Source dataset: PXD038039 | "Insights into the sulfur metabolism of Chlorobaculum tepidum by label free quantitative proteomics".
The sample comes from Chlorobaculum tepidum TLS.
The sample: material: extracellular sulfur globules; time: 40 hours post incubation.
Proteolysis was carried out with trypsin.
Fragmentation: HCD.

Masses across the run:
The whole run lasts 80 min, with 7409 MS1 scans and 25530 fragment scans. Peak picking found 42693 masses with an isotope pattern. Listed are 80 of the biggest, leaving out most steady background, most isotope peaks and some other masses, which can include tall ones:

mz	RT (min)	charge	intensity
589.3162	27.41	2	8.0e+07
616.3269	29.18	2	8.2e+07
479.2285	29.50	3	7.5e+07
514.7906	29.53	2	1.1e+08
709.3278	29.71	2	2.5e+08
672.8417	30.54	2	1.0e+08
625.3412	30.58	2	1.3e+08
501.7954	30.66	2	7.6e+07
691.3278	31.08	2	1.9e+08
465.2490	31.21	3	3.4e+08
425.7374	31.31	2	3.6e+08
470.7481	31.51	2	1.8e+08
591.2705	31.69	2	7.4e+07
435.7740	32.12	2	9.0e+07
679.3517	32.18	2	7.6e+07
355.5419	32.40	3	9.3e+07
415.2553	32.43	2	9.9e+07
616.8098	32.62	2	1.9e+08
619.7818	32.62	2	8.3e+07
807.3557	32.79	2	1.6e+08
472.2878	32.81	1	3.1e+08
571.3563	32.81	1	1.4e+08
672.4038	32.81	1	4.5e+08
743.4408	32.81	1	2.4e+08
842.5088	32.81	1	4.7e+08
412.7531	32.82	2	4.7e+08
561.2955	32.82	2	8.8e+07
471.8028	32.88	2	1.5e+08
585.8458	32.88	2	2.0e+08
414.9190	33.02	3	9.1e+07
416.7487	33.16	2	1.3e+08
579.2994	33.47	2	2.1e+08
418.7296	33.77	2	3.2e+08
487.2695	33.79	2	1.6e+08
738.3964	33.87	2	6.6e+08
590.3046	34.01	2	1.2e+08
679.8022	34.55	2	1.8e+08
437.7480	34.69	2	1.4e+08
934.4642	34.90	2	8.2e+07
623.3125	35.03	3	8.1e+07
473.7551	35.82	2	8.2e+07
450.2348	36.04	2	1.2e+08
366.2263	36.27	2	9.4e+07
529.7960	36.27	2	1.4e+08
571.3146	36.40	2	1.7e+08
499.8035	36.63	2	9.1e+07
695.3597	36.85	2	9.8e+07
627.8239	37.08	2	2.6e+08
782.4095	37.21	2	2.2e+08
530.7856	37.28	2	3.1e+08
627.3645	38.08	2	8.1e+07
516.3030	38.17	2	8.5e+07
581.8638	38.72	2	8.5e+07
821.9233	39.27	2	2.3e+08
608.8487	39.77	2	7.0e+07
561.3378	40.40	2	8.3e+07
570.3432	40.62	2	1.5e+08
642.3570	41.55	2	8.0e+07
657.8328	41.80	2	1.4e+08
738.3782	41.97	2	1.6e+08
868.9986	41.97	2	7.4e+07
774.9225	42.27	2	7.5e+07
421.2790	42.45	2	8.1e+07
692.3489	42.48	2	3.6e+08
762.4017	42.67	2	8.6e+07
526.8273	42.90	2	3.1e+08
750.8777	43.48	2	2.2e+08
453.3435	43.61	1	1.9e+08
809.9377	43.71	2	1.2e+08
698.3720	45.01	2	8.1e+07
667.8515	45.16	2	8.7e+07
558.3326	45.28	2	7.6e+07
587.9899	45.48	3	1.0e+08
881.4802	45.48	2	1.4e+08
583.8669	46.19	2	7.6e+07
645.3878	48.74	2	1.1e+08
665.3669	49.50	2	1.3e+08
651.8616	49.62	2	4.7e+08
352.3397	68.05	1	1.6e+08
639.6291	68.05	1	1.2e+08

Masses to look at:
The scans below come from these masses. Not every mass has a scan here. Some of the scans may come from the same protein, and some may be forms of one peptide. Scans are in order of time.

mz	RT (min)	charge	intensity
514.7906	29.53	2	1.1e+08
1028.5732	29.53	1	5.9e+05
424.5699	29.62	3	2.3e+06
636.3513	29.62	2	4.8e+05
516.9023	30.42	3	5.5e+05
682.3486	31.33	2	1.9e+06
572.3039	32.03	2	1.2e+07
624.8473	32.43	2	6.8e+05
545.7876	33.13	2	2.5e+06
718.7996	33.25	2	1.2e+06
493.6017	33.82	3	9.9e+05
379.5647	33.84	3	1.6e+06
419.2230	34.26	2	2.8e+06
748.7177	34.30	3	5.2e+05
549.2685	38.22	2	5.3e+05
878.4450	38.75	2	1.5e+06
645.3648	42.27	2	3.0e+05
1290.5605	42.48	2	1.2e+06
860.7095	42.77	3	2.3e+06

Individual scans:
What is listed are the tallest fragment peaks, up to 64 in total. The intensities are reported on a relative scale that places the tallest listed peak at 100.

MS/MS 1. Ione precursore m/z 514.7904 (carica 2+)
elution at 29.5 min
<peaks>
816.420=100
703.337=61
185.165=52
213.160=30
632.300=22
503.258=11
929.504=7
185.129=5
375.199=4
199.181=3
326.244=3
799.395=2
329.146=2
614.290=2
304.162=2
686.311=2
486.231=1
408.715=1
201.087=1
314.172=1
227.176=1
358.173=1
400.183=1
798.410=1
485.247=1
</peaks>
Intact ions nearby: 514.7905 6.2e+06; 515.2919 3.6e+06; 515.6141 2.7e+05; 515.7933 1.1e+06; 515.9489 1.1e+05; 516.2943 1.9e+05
Call: VIIAEQAER
Estimated confidence: 0.99
Ion assignments:
m/z 304.16: y2
m/z 375.20: y3
m/z 503.26: y4
m/z 632.30: y5
m/z 703.34: y6
m/z 816.42: y7
m/z 408.72: y7^2+
m/z 929.50: y8
m/z 213.16: b2
m/z 326.24: b3
m/z 358.17: y3-NH3
m/z 485.25: y4-H2O
m/z 486.23: y4-NH3
m/z 614.29: y5-H2O
m/z 686.31: y6-NH3
m/z 798.41: y7-H2O
m/z 799.40: y7-NH3
m/z 185.17: a2
m/z 185.13: int. IA
m/z 199.18: int. II-CO
m/z 201.09: int. AE
m/z 227.18: int. II
m/z 314.17: int. IAE
m/z 329.15: int. AEQ
m/z 400.18: int. AEQA

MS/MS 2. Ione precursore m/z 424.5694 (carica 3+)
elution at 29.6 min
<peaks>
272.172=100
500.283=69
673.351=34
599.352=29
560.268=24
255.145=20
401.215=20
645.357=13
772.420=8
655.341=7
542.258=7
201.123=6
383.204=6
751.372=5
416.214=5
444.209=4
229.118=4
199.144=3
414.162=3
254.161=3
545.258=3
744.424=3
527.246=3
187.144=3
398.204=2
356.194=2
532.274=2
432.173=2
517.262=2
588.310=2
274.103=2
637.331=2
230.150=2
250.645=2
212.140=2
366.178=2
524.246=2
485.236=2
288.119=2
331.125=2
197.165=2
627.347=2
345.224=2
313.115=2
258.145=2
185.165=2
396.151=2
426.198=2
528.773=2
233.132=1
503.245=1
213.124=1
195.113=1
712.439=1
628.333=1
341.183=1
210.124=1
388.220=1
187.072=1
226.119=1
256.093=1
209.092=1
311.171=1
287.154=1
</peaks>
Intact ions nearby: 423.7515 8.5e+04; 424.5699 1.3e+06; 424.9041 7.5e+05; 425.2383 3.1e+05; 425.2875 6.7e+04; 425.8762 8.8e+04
Call: KTGESGLVVEPR
Estimated confidence: 0.99
Ion assignments:
m/z 272.17: y2
m/z 401.22: y3
m/z 500.28: y4
m/z 250.65: y4^2+
m/z 599.35: y5
m/z 712.44: y6
m/z 230.15: b2
m/z 416.21: b4
m/z 503.25: b5
m/z 560.27: b6
m/z 673.35: b7
m/z 772.42: b8
m/z 254.16: y2-H2O
m/z 255.15: y2-NH3
m/z 383.20: y3-H2O
m/z 212.14: b2-H2O
m/z 213.12: b2-NH3
m/z 398.20: b4-H2O
m/z 485.24: b5-H2O
m/z 542.26: b6-H2O
m/z 655.34: b7-H2O
m/z 388.22: a4
m/z 532.27: a6
m/z 645.36: a7
m/z 744.42: a8
m/z 187.07: int. GE
m/z 199.14: int. VV
m/z 201.12: int. VE-CO
m/z 229.12: int. VE
m/z 256.09: int. GES-H2O
m/z 258.15: int. SGL
m/z 274.10: int. GES
m/z 288.12: int. TGE
m/z 331.13: int. GESG

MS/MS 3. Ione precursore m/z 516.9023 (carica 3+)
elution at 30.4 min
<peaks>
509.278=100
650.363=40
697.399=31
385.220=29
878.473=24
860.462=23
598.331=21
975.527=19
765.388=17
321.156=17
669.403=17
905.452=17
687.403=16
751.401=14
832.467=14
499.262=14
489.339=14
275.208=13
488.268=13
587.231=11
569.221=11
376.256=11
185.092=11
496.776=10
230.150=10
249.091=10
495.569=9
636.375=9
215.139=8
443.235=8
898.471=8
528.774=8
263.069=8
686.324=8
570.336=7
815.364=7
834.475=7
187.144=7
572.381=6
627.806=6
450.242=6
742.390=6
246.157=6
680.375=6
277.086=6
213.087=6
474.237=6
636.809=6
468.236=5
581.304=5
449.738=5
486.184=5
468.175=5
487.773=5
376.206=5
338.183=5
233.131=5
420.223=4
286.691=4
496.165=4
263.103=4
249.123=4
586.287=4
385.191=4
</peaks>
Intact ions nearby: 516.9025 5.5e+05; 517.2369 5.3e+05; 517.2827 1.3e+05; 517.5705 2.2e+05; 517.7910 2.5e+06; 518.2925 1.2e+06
Call: M(ox)ETDGTFDM(ox)ITKK
Estimated confidence: 0.99
Ion assignments:
m/z 275.21: y2
m/z 376.26: y3
m/z 489.34: y4
m/z 636.38: y5
m/z 751.40: y6
m/z 376.21: y6^2+
m/z 898.47: y7
m/z 449.74: y7^2+
m/z 528.77: y9^2+
m/z 586.29: y10^2+
m/z 636.81: y11^2+
m/z 277.09: b2
m/z 572.38: y5-CH4SO
m/z 687.40: y6-CH4SO
m/z 834.48: y7-CH4SO
m/z 496.78: y9-CH4SO^2+
m/z 627.81: y11-H2O^2+
m/z 213.09: b2-CH4SO
m/z 486.18: b5-CH4SO
m/z 587.23: b6-CH4SO
m/z 249.09: a2
m/z 495.57: parent-CH4SO^3+
Probable co-eluting peptide: RLDNVVYR [z=2] - y2 338.18, b3 385.22, b4 499.26, b5 598.33, y5 650.36, b6 697.40, y6 765.39, b7 860.46, y7 878.47

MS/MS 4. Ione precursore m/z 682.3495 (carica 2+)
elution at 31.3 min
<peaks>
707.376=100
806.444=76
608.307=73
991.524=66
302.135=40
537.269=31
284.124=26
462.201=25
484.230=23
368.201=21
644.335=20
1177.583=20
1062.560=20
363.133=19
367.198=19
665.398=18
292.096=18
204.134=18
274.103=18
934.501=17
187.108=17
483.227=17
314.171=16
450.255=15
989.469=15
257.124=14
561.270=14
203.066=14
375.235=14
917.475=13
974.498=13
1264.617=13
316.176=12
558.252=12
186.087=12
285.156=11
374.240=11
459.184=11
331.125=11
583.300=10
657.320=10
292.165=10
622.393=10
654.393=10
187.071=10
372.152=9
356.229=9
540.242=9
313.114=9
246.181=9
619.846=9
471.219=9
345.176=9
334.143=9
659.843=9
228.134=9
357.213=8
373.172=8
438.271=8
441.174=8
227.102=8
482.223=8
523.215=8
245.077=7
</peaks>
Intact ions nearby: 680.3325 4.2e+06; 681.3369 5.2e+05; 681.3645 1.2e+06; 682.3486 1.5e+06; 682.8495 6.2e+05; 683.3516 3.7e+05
Call: VSDAGQVVAM(diox)QVK
Estimated confidence: 0.90
Ion assignments:
m/z 246.18: y2
m/z 374.24: y3
m/z 537.27: y4
m/z 608.31: y5
m/z 707.38: y6
m/z 806.44: y7
m/z 934.50: y8
m/z 991.52: y9
m/z 1062.56: y10
m/z 1177.58: y11
m/z 1264.62: y12
m/z 187.11: b2
m/z 302.14: b3
m/z 373.17: b4
m/z 558.25: b6
m/z 657.32: b7
m/z 356.23: y3-H2O
m/z 357.21: y3-NH3
m/z 917.48: y8-NH3
m/z 974.50: y9-NH3
m/z 284.12: b3-H2O
m/z 540.24: b6-H2O
m/z 345.18: a4
m/z 186.09: int. GQ
m/z 187.07: int. DA
m/z 203.07: int. SD
m/z 228.13: int. QV
m/z 257.12: int. AGQ
m/z 274.10: int. SDA
m/z 285.16: int. GQV
m/z 292.10: int. M(diox)Q
m/z 331.13: int. SDAG
m/z 334.14: int. VAM(diox)
m/z 363.13: int. AM(diox)Q
m/z 372.15: int. DAGQ
m/z 462.20: int. VAM(diox)Q

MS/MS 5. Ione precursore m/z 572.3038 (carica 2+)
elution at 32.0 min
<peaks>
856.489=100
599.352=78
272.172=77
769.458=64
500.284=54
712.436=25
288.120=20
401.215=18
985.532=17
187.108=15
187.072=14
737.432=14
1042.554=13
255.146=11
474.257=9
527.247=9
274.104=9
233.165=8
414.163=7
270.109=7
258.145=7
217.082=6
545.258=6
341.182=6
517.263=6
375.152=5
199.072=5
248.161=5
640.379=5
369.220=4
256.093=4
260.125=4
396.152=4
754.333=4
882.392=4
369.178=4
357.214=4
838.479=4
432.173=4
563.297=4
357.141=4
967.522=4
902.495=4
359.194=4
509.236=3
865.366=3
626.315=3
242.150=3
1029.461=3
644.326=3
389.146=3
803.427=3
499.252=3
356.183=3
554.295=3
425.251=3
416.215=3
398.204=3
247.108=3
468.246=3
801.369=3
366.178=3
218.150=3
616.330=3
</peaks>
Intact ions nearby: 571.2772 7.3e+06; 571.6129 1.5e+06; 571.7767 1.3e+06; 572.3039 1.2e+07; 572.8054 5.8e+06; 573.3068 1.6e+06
Against scan 2, the neutral mass is about 128.09 Da lighter. The peaks in common include scan 2's y2, y3, y4, y5 and y6. Moved by the same mass: that scan's b4 to 288.12 (b3 here), b5 to 375.15 (b4 here), b6 to 432.17 (b5 here), b7 to 545.26 (b6 here), b8 to 644.33 (b7 here).
Call: TGESGLVVEPR
Estimated confidence: 0.99
Ion assignments:
m/z 272.17: y2
m/z 401.22: y3
m/z 500.28: y4
m/z 599.35: y5
m/z 712.44: y6
m/z 769.46: y7
m/z 856.49: y8
m/z 985.53: y9
m/z 1042.55: y10
m/z 288.12: b3
m/z 375.15: b4
m/z 432.17: b5
m/z 545.26: b6
m/z 644.33: b7
m/z 255.15: y2-NH3
m/z 838.48: y8-H2O
m/z 967.52: y9-H2O
m/z 270.11: b3-H2O
m/z 357.14: b4-H2O
m/z 414.16: b5-H2O
m/z 527.25: b6-H2O
m/z 626.32: b7-H2O
m/z 260.13: a3
m/z 517.26: a6
m/z 616.33: a7
m/z 563.30: parent-H2O^2+
m/z 187.07: int. GE
m/z 199.07: int. ES-H2O
m/z 217.08: int. ES
m/z 256.09: int. GES-H2O
m/z 258.15: int. SGL
m/z 274.10: int. GES
m/z 357.21: int. SGLV

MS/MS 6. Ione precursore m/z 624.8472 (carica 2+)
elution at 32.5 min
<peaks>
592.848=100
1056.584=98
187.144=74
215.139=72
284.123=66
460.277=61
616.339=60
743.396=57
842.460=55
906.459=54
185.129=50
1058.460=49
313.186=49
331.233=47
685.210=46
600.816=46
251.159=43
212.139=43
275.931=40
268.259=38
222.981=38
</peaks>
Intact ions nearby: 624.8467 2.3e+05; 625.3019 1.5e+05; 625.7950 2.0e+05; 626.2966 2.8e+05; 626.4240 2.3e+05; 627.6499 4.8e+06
Call: KTLVM(ox)AEEALK
Estimated confidence: 0.90
Ion assignments:
m/z 331.23: y3
m/z 460.28: y4
m/z 906.46: y8
m/z 743.40: y7-CH4SO
m/z 842.46: y8-CH4SO
m/z 212.14: b2-H2O
m/z 592.85: parent-CH4SO^2+
m/z 616.34: parent-NH3^2+

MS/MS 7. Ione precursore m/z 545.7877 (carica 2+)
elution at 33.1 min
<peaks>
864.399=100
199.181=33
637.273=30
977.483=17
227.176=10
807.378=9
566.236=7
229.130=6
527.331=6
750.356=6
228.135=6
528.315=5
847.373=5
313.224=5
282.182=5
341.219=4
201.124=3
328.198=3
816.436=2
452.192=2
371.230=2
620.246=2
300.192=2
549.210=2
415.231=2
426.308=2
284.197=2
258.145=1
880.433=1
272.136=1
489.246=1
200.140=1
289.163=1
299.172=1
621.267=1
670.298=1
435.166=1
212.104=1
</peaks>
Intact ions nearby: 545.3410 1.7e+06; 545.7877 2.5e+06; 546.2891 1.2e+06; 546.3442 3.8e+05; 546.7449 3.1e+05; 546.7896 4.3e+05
Call: ILGGIANM(diox)NR
Estimated confidence: 0.90
Ion assignments:
m/z 289.16: y2
m/z 452.19: y3
m/z 566.24: y4
m/z 637.27: y5
m/z 750.36: y6
m/z 807.38: y7
m/z 864.40: y8
m/z 977.48: y9
m/z 489.25: y9^2+
m/z 227.18: b2
m/z 284.20: b3
m/z 341.22: b4
m/z 272.14: y2-NH3
m/z 435.17: y3-NH3
m/z 549.21: y4-NH3
m/z 620.25: y5-NH3
m/z 847.37: y8-NH3
m/z 199.18: a2
m/z 313.22: a4
m/z 228.14: int. LGG
m/z 299.17: int. IAN

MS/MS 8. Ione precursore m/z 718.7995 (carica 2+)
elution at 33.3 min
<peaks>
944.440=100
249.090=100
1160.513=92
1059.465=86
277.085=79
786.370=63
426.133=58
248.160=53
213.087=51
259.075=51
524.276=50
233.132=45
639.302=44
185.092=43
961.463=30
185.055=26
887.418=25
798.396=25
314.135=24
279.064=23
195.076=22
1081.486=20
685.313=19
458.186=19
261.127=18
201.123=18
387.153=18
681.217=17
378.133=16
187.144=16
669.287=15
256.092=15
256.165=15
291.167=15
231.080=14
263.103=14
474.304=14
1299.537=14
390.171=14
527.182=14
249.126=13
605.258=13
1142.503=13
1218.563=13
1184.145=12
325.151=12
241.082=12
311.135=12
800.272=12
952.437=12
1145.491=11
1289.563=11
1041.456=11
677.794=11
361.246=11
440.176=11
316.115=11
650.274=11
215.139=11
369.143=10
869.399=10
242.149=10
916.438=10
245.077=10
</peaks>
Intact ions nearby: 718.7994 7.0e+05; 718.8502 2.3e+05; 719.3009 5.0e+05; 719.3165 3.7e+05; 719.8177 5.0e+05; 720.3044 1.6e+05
Against scan 3, the neutral mass is about 112.10 Da lighter. The peaks in common include scan 3's b2. Shifted by that mass: scan 3's y5 to 524.28 (y4 here), y6 to 639.30 (y5 here), y7 to 786.37 (y6 here).
Call: M(ox)ETDGTFDM(diox)ITK
Estimated confidence: 0.90
Ion assignments:
m/z 248.16: y2
m/z 361.25: y3
m/z 524.28: y4
m/z 639.30: y5
m/z 786.37: y6
m/z 887.42: y7
m/z 944.44: y8
m/z 1059.47: y9
m/z 1160.51: y10
m/z 1289.56: y11
m/z 277.09: b2
m/z 378.13: b3
m/z 1041.46: y9-H2O
m/z 1142.50: y10-H2O
m/z 213.09: b2-CH4SO
m/z 259.08: b2-H2O
m/z 314.14: b3-CH4SO
m/z 249.09: a2
m/z 187.14: int. IT-CO
m/z 215.14: int. IT
m/z 263.10: int. FD
m/z 279.06: int. DM(diox)
m/z 426.13: int. FDM(diox)
m/z 527.18: int. TFDM(diox)

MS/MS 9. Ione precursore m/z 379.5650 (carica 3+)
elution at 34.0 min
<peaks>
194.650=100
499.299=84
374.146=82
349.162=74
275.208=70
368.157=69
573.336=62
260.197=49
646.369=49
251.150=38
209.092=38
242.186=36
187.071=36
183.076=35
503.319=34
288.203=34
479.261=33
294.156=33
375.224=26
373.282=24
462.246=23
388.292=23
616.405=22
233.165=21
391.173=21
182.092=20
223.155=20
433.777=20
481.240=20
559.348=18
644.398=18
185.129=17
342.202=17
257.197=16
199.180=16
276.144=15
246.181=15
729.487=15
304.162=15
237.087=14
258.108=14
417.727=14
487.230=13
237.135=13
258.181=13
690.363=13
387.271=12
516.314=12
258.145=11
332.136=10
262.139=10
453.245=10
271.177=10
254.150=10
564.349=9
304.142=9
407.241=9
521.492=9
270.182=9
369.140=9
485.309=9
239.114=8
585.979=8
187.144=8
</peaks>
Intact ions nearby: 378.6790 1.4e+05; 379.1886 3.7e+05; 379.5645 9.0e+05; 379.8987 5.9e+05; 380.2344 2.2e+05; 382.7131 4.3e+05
Call: NGVHIIDLKK
Estimated confidence: 0.99
Ion assignments:
m/z 275.21: y2
m/z 388.29: y3
m/z 194.65: y3^2+
m/z 503.32: y4
m/z 616.41: y5
m/z 729.49: y6
m/z 433.78: y7^2+
m/z 257.20: y2-H2O
m/z 258.18: y2-NH3
m/z 485.31: y4-H2O
m/z 391.17: b4-NH3
m/z 294.16: int. GVH
m/z 342.20: int. IID
m/z 407.24: int. GVHI
m/z 479.26: int. HIID

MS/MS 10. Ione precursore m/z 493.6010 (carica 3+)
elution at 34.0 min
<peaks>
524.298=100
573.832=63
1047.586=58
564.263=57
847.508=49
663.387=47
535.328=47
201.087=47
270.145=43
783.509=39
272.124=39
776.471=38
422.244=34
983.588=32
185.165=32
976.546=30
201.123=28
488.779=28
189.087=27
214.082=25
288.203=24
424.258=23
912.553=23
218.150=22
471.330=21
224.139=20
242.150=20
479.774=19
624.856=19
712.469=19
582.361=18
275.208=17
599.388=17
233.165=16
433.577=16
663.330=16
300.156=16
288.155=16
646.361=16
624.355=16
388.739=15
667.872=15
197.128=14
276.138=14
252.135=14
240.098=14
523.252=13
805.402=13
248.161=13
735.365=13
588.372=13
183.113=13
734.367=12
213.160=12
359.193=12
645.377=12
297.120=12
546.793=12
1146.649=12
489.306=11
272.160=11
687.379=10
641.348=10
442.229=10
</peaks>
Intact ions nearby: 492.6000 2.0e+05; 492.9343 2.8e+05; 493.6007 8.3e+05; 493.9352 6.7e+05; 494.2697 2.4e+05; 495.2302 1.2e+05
Call: GSSTVAEALQLM(ox)KK
Estimated confidence: 0.99
Ion assignments:
m/z 275.21: y2
m/z 422.24: y3
m/z 535.33: y4
m/z 663.39: y5
m/z 776.47: y6
m/z 388.74: y6^2+
m/z 847.51: y7
m/z 424.26: y7^2+
m/z 976.55: y8
m/z 488.78: y8^2+
m/z 1047.59: y9
m/z 524.30: y9^2+
m/z 1146.65: y10
m/z 573.83: y10^2+
m/z 624.36: y11^2+
m/z 667.87: y12^2+
m/z 471.33: y4-CH4SO
m/z 599.39: y5-CH4SO
m/z 646.36: y5-NH3
m/z 712.47: y6-CH4SO
m/z 783.51: y7-CH4SO
m/z 912.55: y8-CH4SO
m/z 479.77: y8-H2O^2+
m/z 983.59: y9-CH4SO
m/z 214.08: b3-H2O
m/z 183.11: int. TV-H2O
m/z 189.09: int. ST
m/z 201.09: int. AE
m/z 201.12: int. TV
m/z 242.15: int. LQ
m/z 270.15: int. STV-H2O
m/z 272.12: int. AEA
m/z 272.16: int. TVA
m/z 276.14: int. M(ox)K
m/z 288.16: int. STV
m/z 300.16: int. VAE
m/z 359.19: int. STVA
m/z 442.23: int. EALQ
m/z 624.86: y11^2+ M+1

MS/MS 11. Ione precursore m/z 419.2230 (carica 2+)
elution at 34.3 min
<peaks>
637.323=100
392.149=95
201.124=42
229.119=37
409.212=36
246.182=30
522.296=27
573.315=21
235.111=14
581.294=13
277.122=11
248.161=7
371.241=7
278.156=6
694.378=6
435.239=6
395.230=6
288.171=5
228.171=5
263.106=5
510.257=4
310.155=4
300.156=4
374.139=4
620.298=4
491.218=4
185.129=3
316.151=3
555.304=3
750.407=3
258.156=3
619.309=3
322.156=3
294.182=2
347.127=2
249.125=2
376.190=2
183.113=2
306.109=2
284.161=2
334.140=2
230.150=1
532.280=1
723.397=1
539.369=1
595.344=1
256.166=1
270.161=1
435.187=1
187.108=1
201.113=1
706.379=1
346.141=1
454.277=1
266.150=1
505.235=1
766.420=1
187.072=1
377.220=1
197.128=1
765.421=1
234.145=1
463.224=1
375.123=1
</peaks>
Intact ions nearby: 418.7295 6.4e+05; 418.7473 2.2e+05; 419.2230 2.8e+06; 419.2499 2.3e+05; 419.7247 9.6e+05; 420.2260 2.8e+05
Call: SIDLM(diox)VK
Estimated confidence: 0.90
Ion assignments:
m/z 246.18: y2
m/z 409.21: y3
m/z 522.30: y4
m/z 637.32: y5
m/z 750.41: y6
m/z 201.12: b2
m/z 316.15: b3
m/z 228.17: y2-H2O
m/z 619.31: y5-H2O
m/z 620.30: y5-NH3
m/z 183.11: b2-H2O
m/z 229.12: int. ID
m/z 235.11: int. M(diox)V-CO
m/z 249.13: int. LM(diox)-CO
m/z 263.11: int. M(diox)V
m/z 277.12: int. LM(diox)
m/z 376.19: int. LM(diox)V
m/z 392.15: int. DLM(diox)
m/z 491.22: int. DLM(diox)V
m/z 505.24: int. IDLM(diox)

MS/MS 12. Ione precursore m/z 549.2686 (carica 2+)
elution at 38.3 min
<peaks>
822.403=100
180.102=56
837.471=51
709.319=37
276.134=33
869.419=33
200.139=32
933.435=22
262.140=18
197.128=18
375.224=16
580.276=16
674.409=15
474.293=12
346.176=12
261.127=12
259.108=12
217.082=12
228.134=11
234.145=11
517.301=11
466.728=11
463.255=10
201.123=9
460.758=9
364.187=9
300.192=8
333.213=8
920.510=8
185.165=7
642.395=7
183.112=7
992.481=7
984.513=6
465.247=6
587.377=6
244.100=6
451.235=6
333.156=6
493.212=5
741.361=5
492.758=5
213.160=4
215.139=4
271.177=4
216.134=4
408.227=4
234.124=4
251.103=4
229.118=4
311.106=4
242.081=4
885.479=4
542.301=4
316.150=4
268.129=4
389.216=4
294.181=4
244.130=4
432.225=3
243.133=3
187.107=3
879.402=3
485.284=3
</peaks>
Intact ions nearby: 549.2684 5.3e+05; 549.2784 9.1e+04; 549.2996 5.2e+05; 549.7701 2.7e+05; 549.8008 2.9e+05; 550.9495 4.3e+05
Call: FQLEEM(diox)LR
Estimated confidence: 0.90
Ion assignments:
m/z 451.24: y3
m/z 580.28: y4
m/z 709.32: y5
m/z 822.40: y6
m/z 276.13: b2
m/z 389.22: b3
m/z 271.18: y2-NH3
m/z 933.44: y7-NH3
m/z 466.73: y7-H2O^2+
m/z 259.11: b2-NH3

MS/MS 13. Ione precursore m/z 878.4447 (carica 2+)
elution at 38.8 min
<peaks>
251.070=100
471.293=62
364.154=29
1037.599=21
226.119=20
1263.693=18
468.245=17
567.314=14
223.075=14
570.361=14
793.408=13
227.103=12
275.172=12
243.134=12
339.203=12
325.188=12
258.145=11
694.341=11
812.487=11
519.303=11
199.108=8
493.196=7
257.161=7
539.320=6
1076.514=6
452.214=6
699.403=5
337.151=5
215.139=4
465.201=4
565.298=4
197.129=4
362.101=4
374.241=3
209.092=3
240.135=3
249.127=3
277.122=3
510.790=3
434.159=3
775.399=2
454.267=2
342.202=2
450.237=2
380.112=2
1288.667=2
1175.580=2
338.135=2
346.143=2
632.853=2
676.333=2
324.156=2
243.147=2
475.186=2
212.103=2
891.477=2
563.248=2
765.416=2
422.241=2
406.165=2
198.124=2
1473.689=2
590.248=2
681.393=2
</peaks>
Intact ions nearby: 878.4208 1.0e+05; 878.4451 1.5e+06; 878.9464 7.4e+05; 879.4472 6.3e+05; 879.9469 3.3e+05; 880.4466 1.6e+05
Call: no reliable match

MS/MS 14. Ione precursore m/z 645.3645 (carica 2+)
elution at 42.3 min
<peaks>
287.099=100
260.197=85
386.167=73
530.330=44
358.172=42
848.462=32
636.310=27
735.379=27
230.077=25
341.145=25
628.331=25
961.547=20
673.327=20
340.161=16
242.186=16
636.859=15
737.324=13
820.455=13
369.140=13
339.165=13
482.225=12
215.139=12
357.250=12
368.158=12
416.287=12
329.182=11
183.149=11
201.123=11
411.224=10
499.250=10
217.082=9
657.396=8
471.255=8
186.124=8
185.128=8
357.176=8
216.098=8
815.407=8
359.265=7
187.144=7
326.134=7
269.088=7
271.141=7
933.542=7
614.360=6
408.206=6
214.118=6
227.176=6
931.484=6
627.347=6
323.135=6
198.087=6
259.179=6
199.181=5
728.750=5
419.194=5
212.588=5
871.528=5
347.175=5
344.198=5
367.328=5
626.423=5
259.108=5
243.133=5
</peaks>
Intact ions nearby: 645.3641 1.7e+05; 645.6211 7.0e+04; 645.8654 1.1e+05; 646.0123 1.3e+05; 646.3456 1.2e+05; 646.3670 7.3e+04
Call: NTLLIVPGYGSR
Estimated confidence: 0.90
Ion assignments:
m/z 636.31: y6
m/z 735.38: y7
m/z 848.46: y8
m/z 961.55: y9
m/z 216.10: b2
m/z 329.18: b3
m/z 198.09: b2-H2O

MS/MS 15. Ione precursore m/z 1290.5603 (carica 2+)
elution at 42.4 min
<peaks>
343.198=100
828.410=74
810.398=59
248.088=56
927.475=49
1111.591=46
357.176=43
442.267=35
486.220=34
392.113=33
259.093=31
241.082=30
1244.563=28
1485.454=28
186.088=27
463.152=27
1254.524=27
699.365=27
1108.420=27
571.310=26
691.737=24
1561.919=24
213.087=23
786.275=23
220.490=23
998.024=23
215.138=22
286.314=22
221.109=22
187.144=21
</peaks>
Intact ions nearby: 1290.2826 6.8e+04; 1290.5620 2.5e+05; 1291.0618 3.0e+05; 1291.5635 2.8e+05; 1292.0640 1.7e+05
Call: TLQVEQEVLAEM(ox)DEAAEEETAND
Estimated confidence: 0.90
Ion assignments:
m/z 248.09: y2
m/z 215.14: b2
m/z 343.20: b3
m/z 442.27: b4
m/z 571.31: b5
m/z 699.37: b6
m/z 828.41: b7
m/z 927.48: b8
m/z 1111.59: b10
m/z 810.40: b7-H2O
m/z 187.14: a2
m/z 186.09: int. AN
m/z 241.08: int. EE-H2O
m/z 259.09: int. EE
m/z 357.18: int. QVE
m/z 392.11: int. EM(ox)D
m/z 463.15: int. AEM(ox)D
m/z 486.22: int. VEQE

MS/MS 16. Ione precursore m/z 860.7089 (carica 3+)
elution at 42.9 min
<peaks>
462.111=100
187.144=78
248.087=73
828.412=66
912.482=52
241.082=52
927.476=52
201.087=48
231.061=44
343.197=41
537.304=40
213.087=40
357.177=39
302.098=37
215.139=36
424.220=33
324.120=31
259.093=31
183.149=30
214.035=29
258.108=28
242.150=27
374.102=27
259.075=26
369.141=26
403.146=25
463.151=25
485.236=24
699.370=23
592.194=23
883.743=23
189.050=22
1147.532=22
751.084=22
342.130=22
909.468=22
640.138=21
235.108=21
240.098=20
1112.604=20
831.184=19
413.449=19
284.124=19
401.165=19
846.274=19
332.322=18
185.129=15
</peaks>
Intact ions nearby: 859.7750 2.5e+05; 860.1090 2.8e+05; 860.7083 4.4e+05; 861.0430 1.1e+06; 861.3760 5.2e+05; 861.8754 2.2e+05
The same neutral mass as scan 15, at another charge. The peaks in common include that scan's b2, b3, b6, b7, b8 and y2.
Call: TLQVEQEVLAEM(ox)DEAAEEETAND
Estimated confidence: 0.90
Ion assignments:
m/z 248.09: y2
m/z 215.14: b2
m/z 343.20: b3
m/z 699.37: b6
m/z 828.41: b7
m/z 927.48: b8
m/z 231.06: y2-NH3
m/z 302.10: y3-NH3
m/z 403.15: y4-NH3
m/z 909.47: b8-H2O
m/z 187.14: a2
m/z 357.18: int. QVE
m/z 401.17: int. EAAE
m/z 463.15: int. AEM(ox)D
m/z 485.24: int. QVEQ

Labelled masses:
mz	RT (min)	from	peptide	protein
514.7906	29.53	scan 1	VIIAEQAER	rpsB
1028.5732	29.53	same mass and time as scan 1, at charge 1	VIIAEQAER	rpsB
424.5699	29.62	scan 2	KTGESGLVVEPR	CBS domain protein (Q8KAV7)
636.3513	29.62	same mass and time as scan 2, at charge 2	KTGESGLVVEPR	CBS domain protein (Q8KAV7)
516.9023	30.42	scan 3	M(ox)ETDGTFDM(ox)ITKK	rpsB
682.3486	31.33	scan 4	VSDAGQVVAM(diox)QVK	groES
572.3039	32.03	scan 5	TGESGLVVEPR	CBS domain protein (Q8KAV7)
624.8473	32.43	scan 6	KTLVM(ox)AEEALK	rpsB
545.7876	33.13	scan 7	ILGGIANM(diox)NR	rpsB
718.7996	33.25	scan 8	M(ox)ETDGTFDM(diox)ITK	rpsB
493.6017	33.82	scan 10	GSSTVAEALQLM(ox)KK	CBS domain protein (Q8KAV7)
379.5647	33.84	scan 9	NGVHIIDLKK	rpsB
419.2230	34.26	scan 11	SIDLM(diox)VK	rpsB
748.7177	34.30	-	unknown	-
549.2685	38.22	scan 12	FQLEEM(diox)LR	rpsB
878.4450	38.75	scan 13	unknown	-
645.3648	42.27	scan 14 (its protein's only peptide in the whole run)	NTLLIVPGYGSR	Iron-sulfur cluster-binding protein (Q8KFK4) (rests on one peptide)
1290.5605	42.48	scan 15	TLQVEQEVLAEM(ox)DEAAEEETAND	rpsB
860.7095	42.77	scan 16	TLQVEQEVLAEM(ox)DEAAEEETAND	rpsB

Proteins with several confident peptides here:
- Scans 1, 3, 6, 7, 8, 9, 11, 12, 15 and 16: 9 peptides of Small ribosomal subunit protein uS2 (rpsB, Q8KBK6). These scans cover residues 5-12, 37-56, 79-87, 121-133, 148-157, 210-216 and 227-249 of its 249 residues.
- Scans 2, 5 and 10: 3 peptides of CBS domain protein (CT2044, Q8KAV7). These scans cover residues 25-49 of its 148 residues.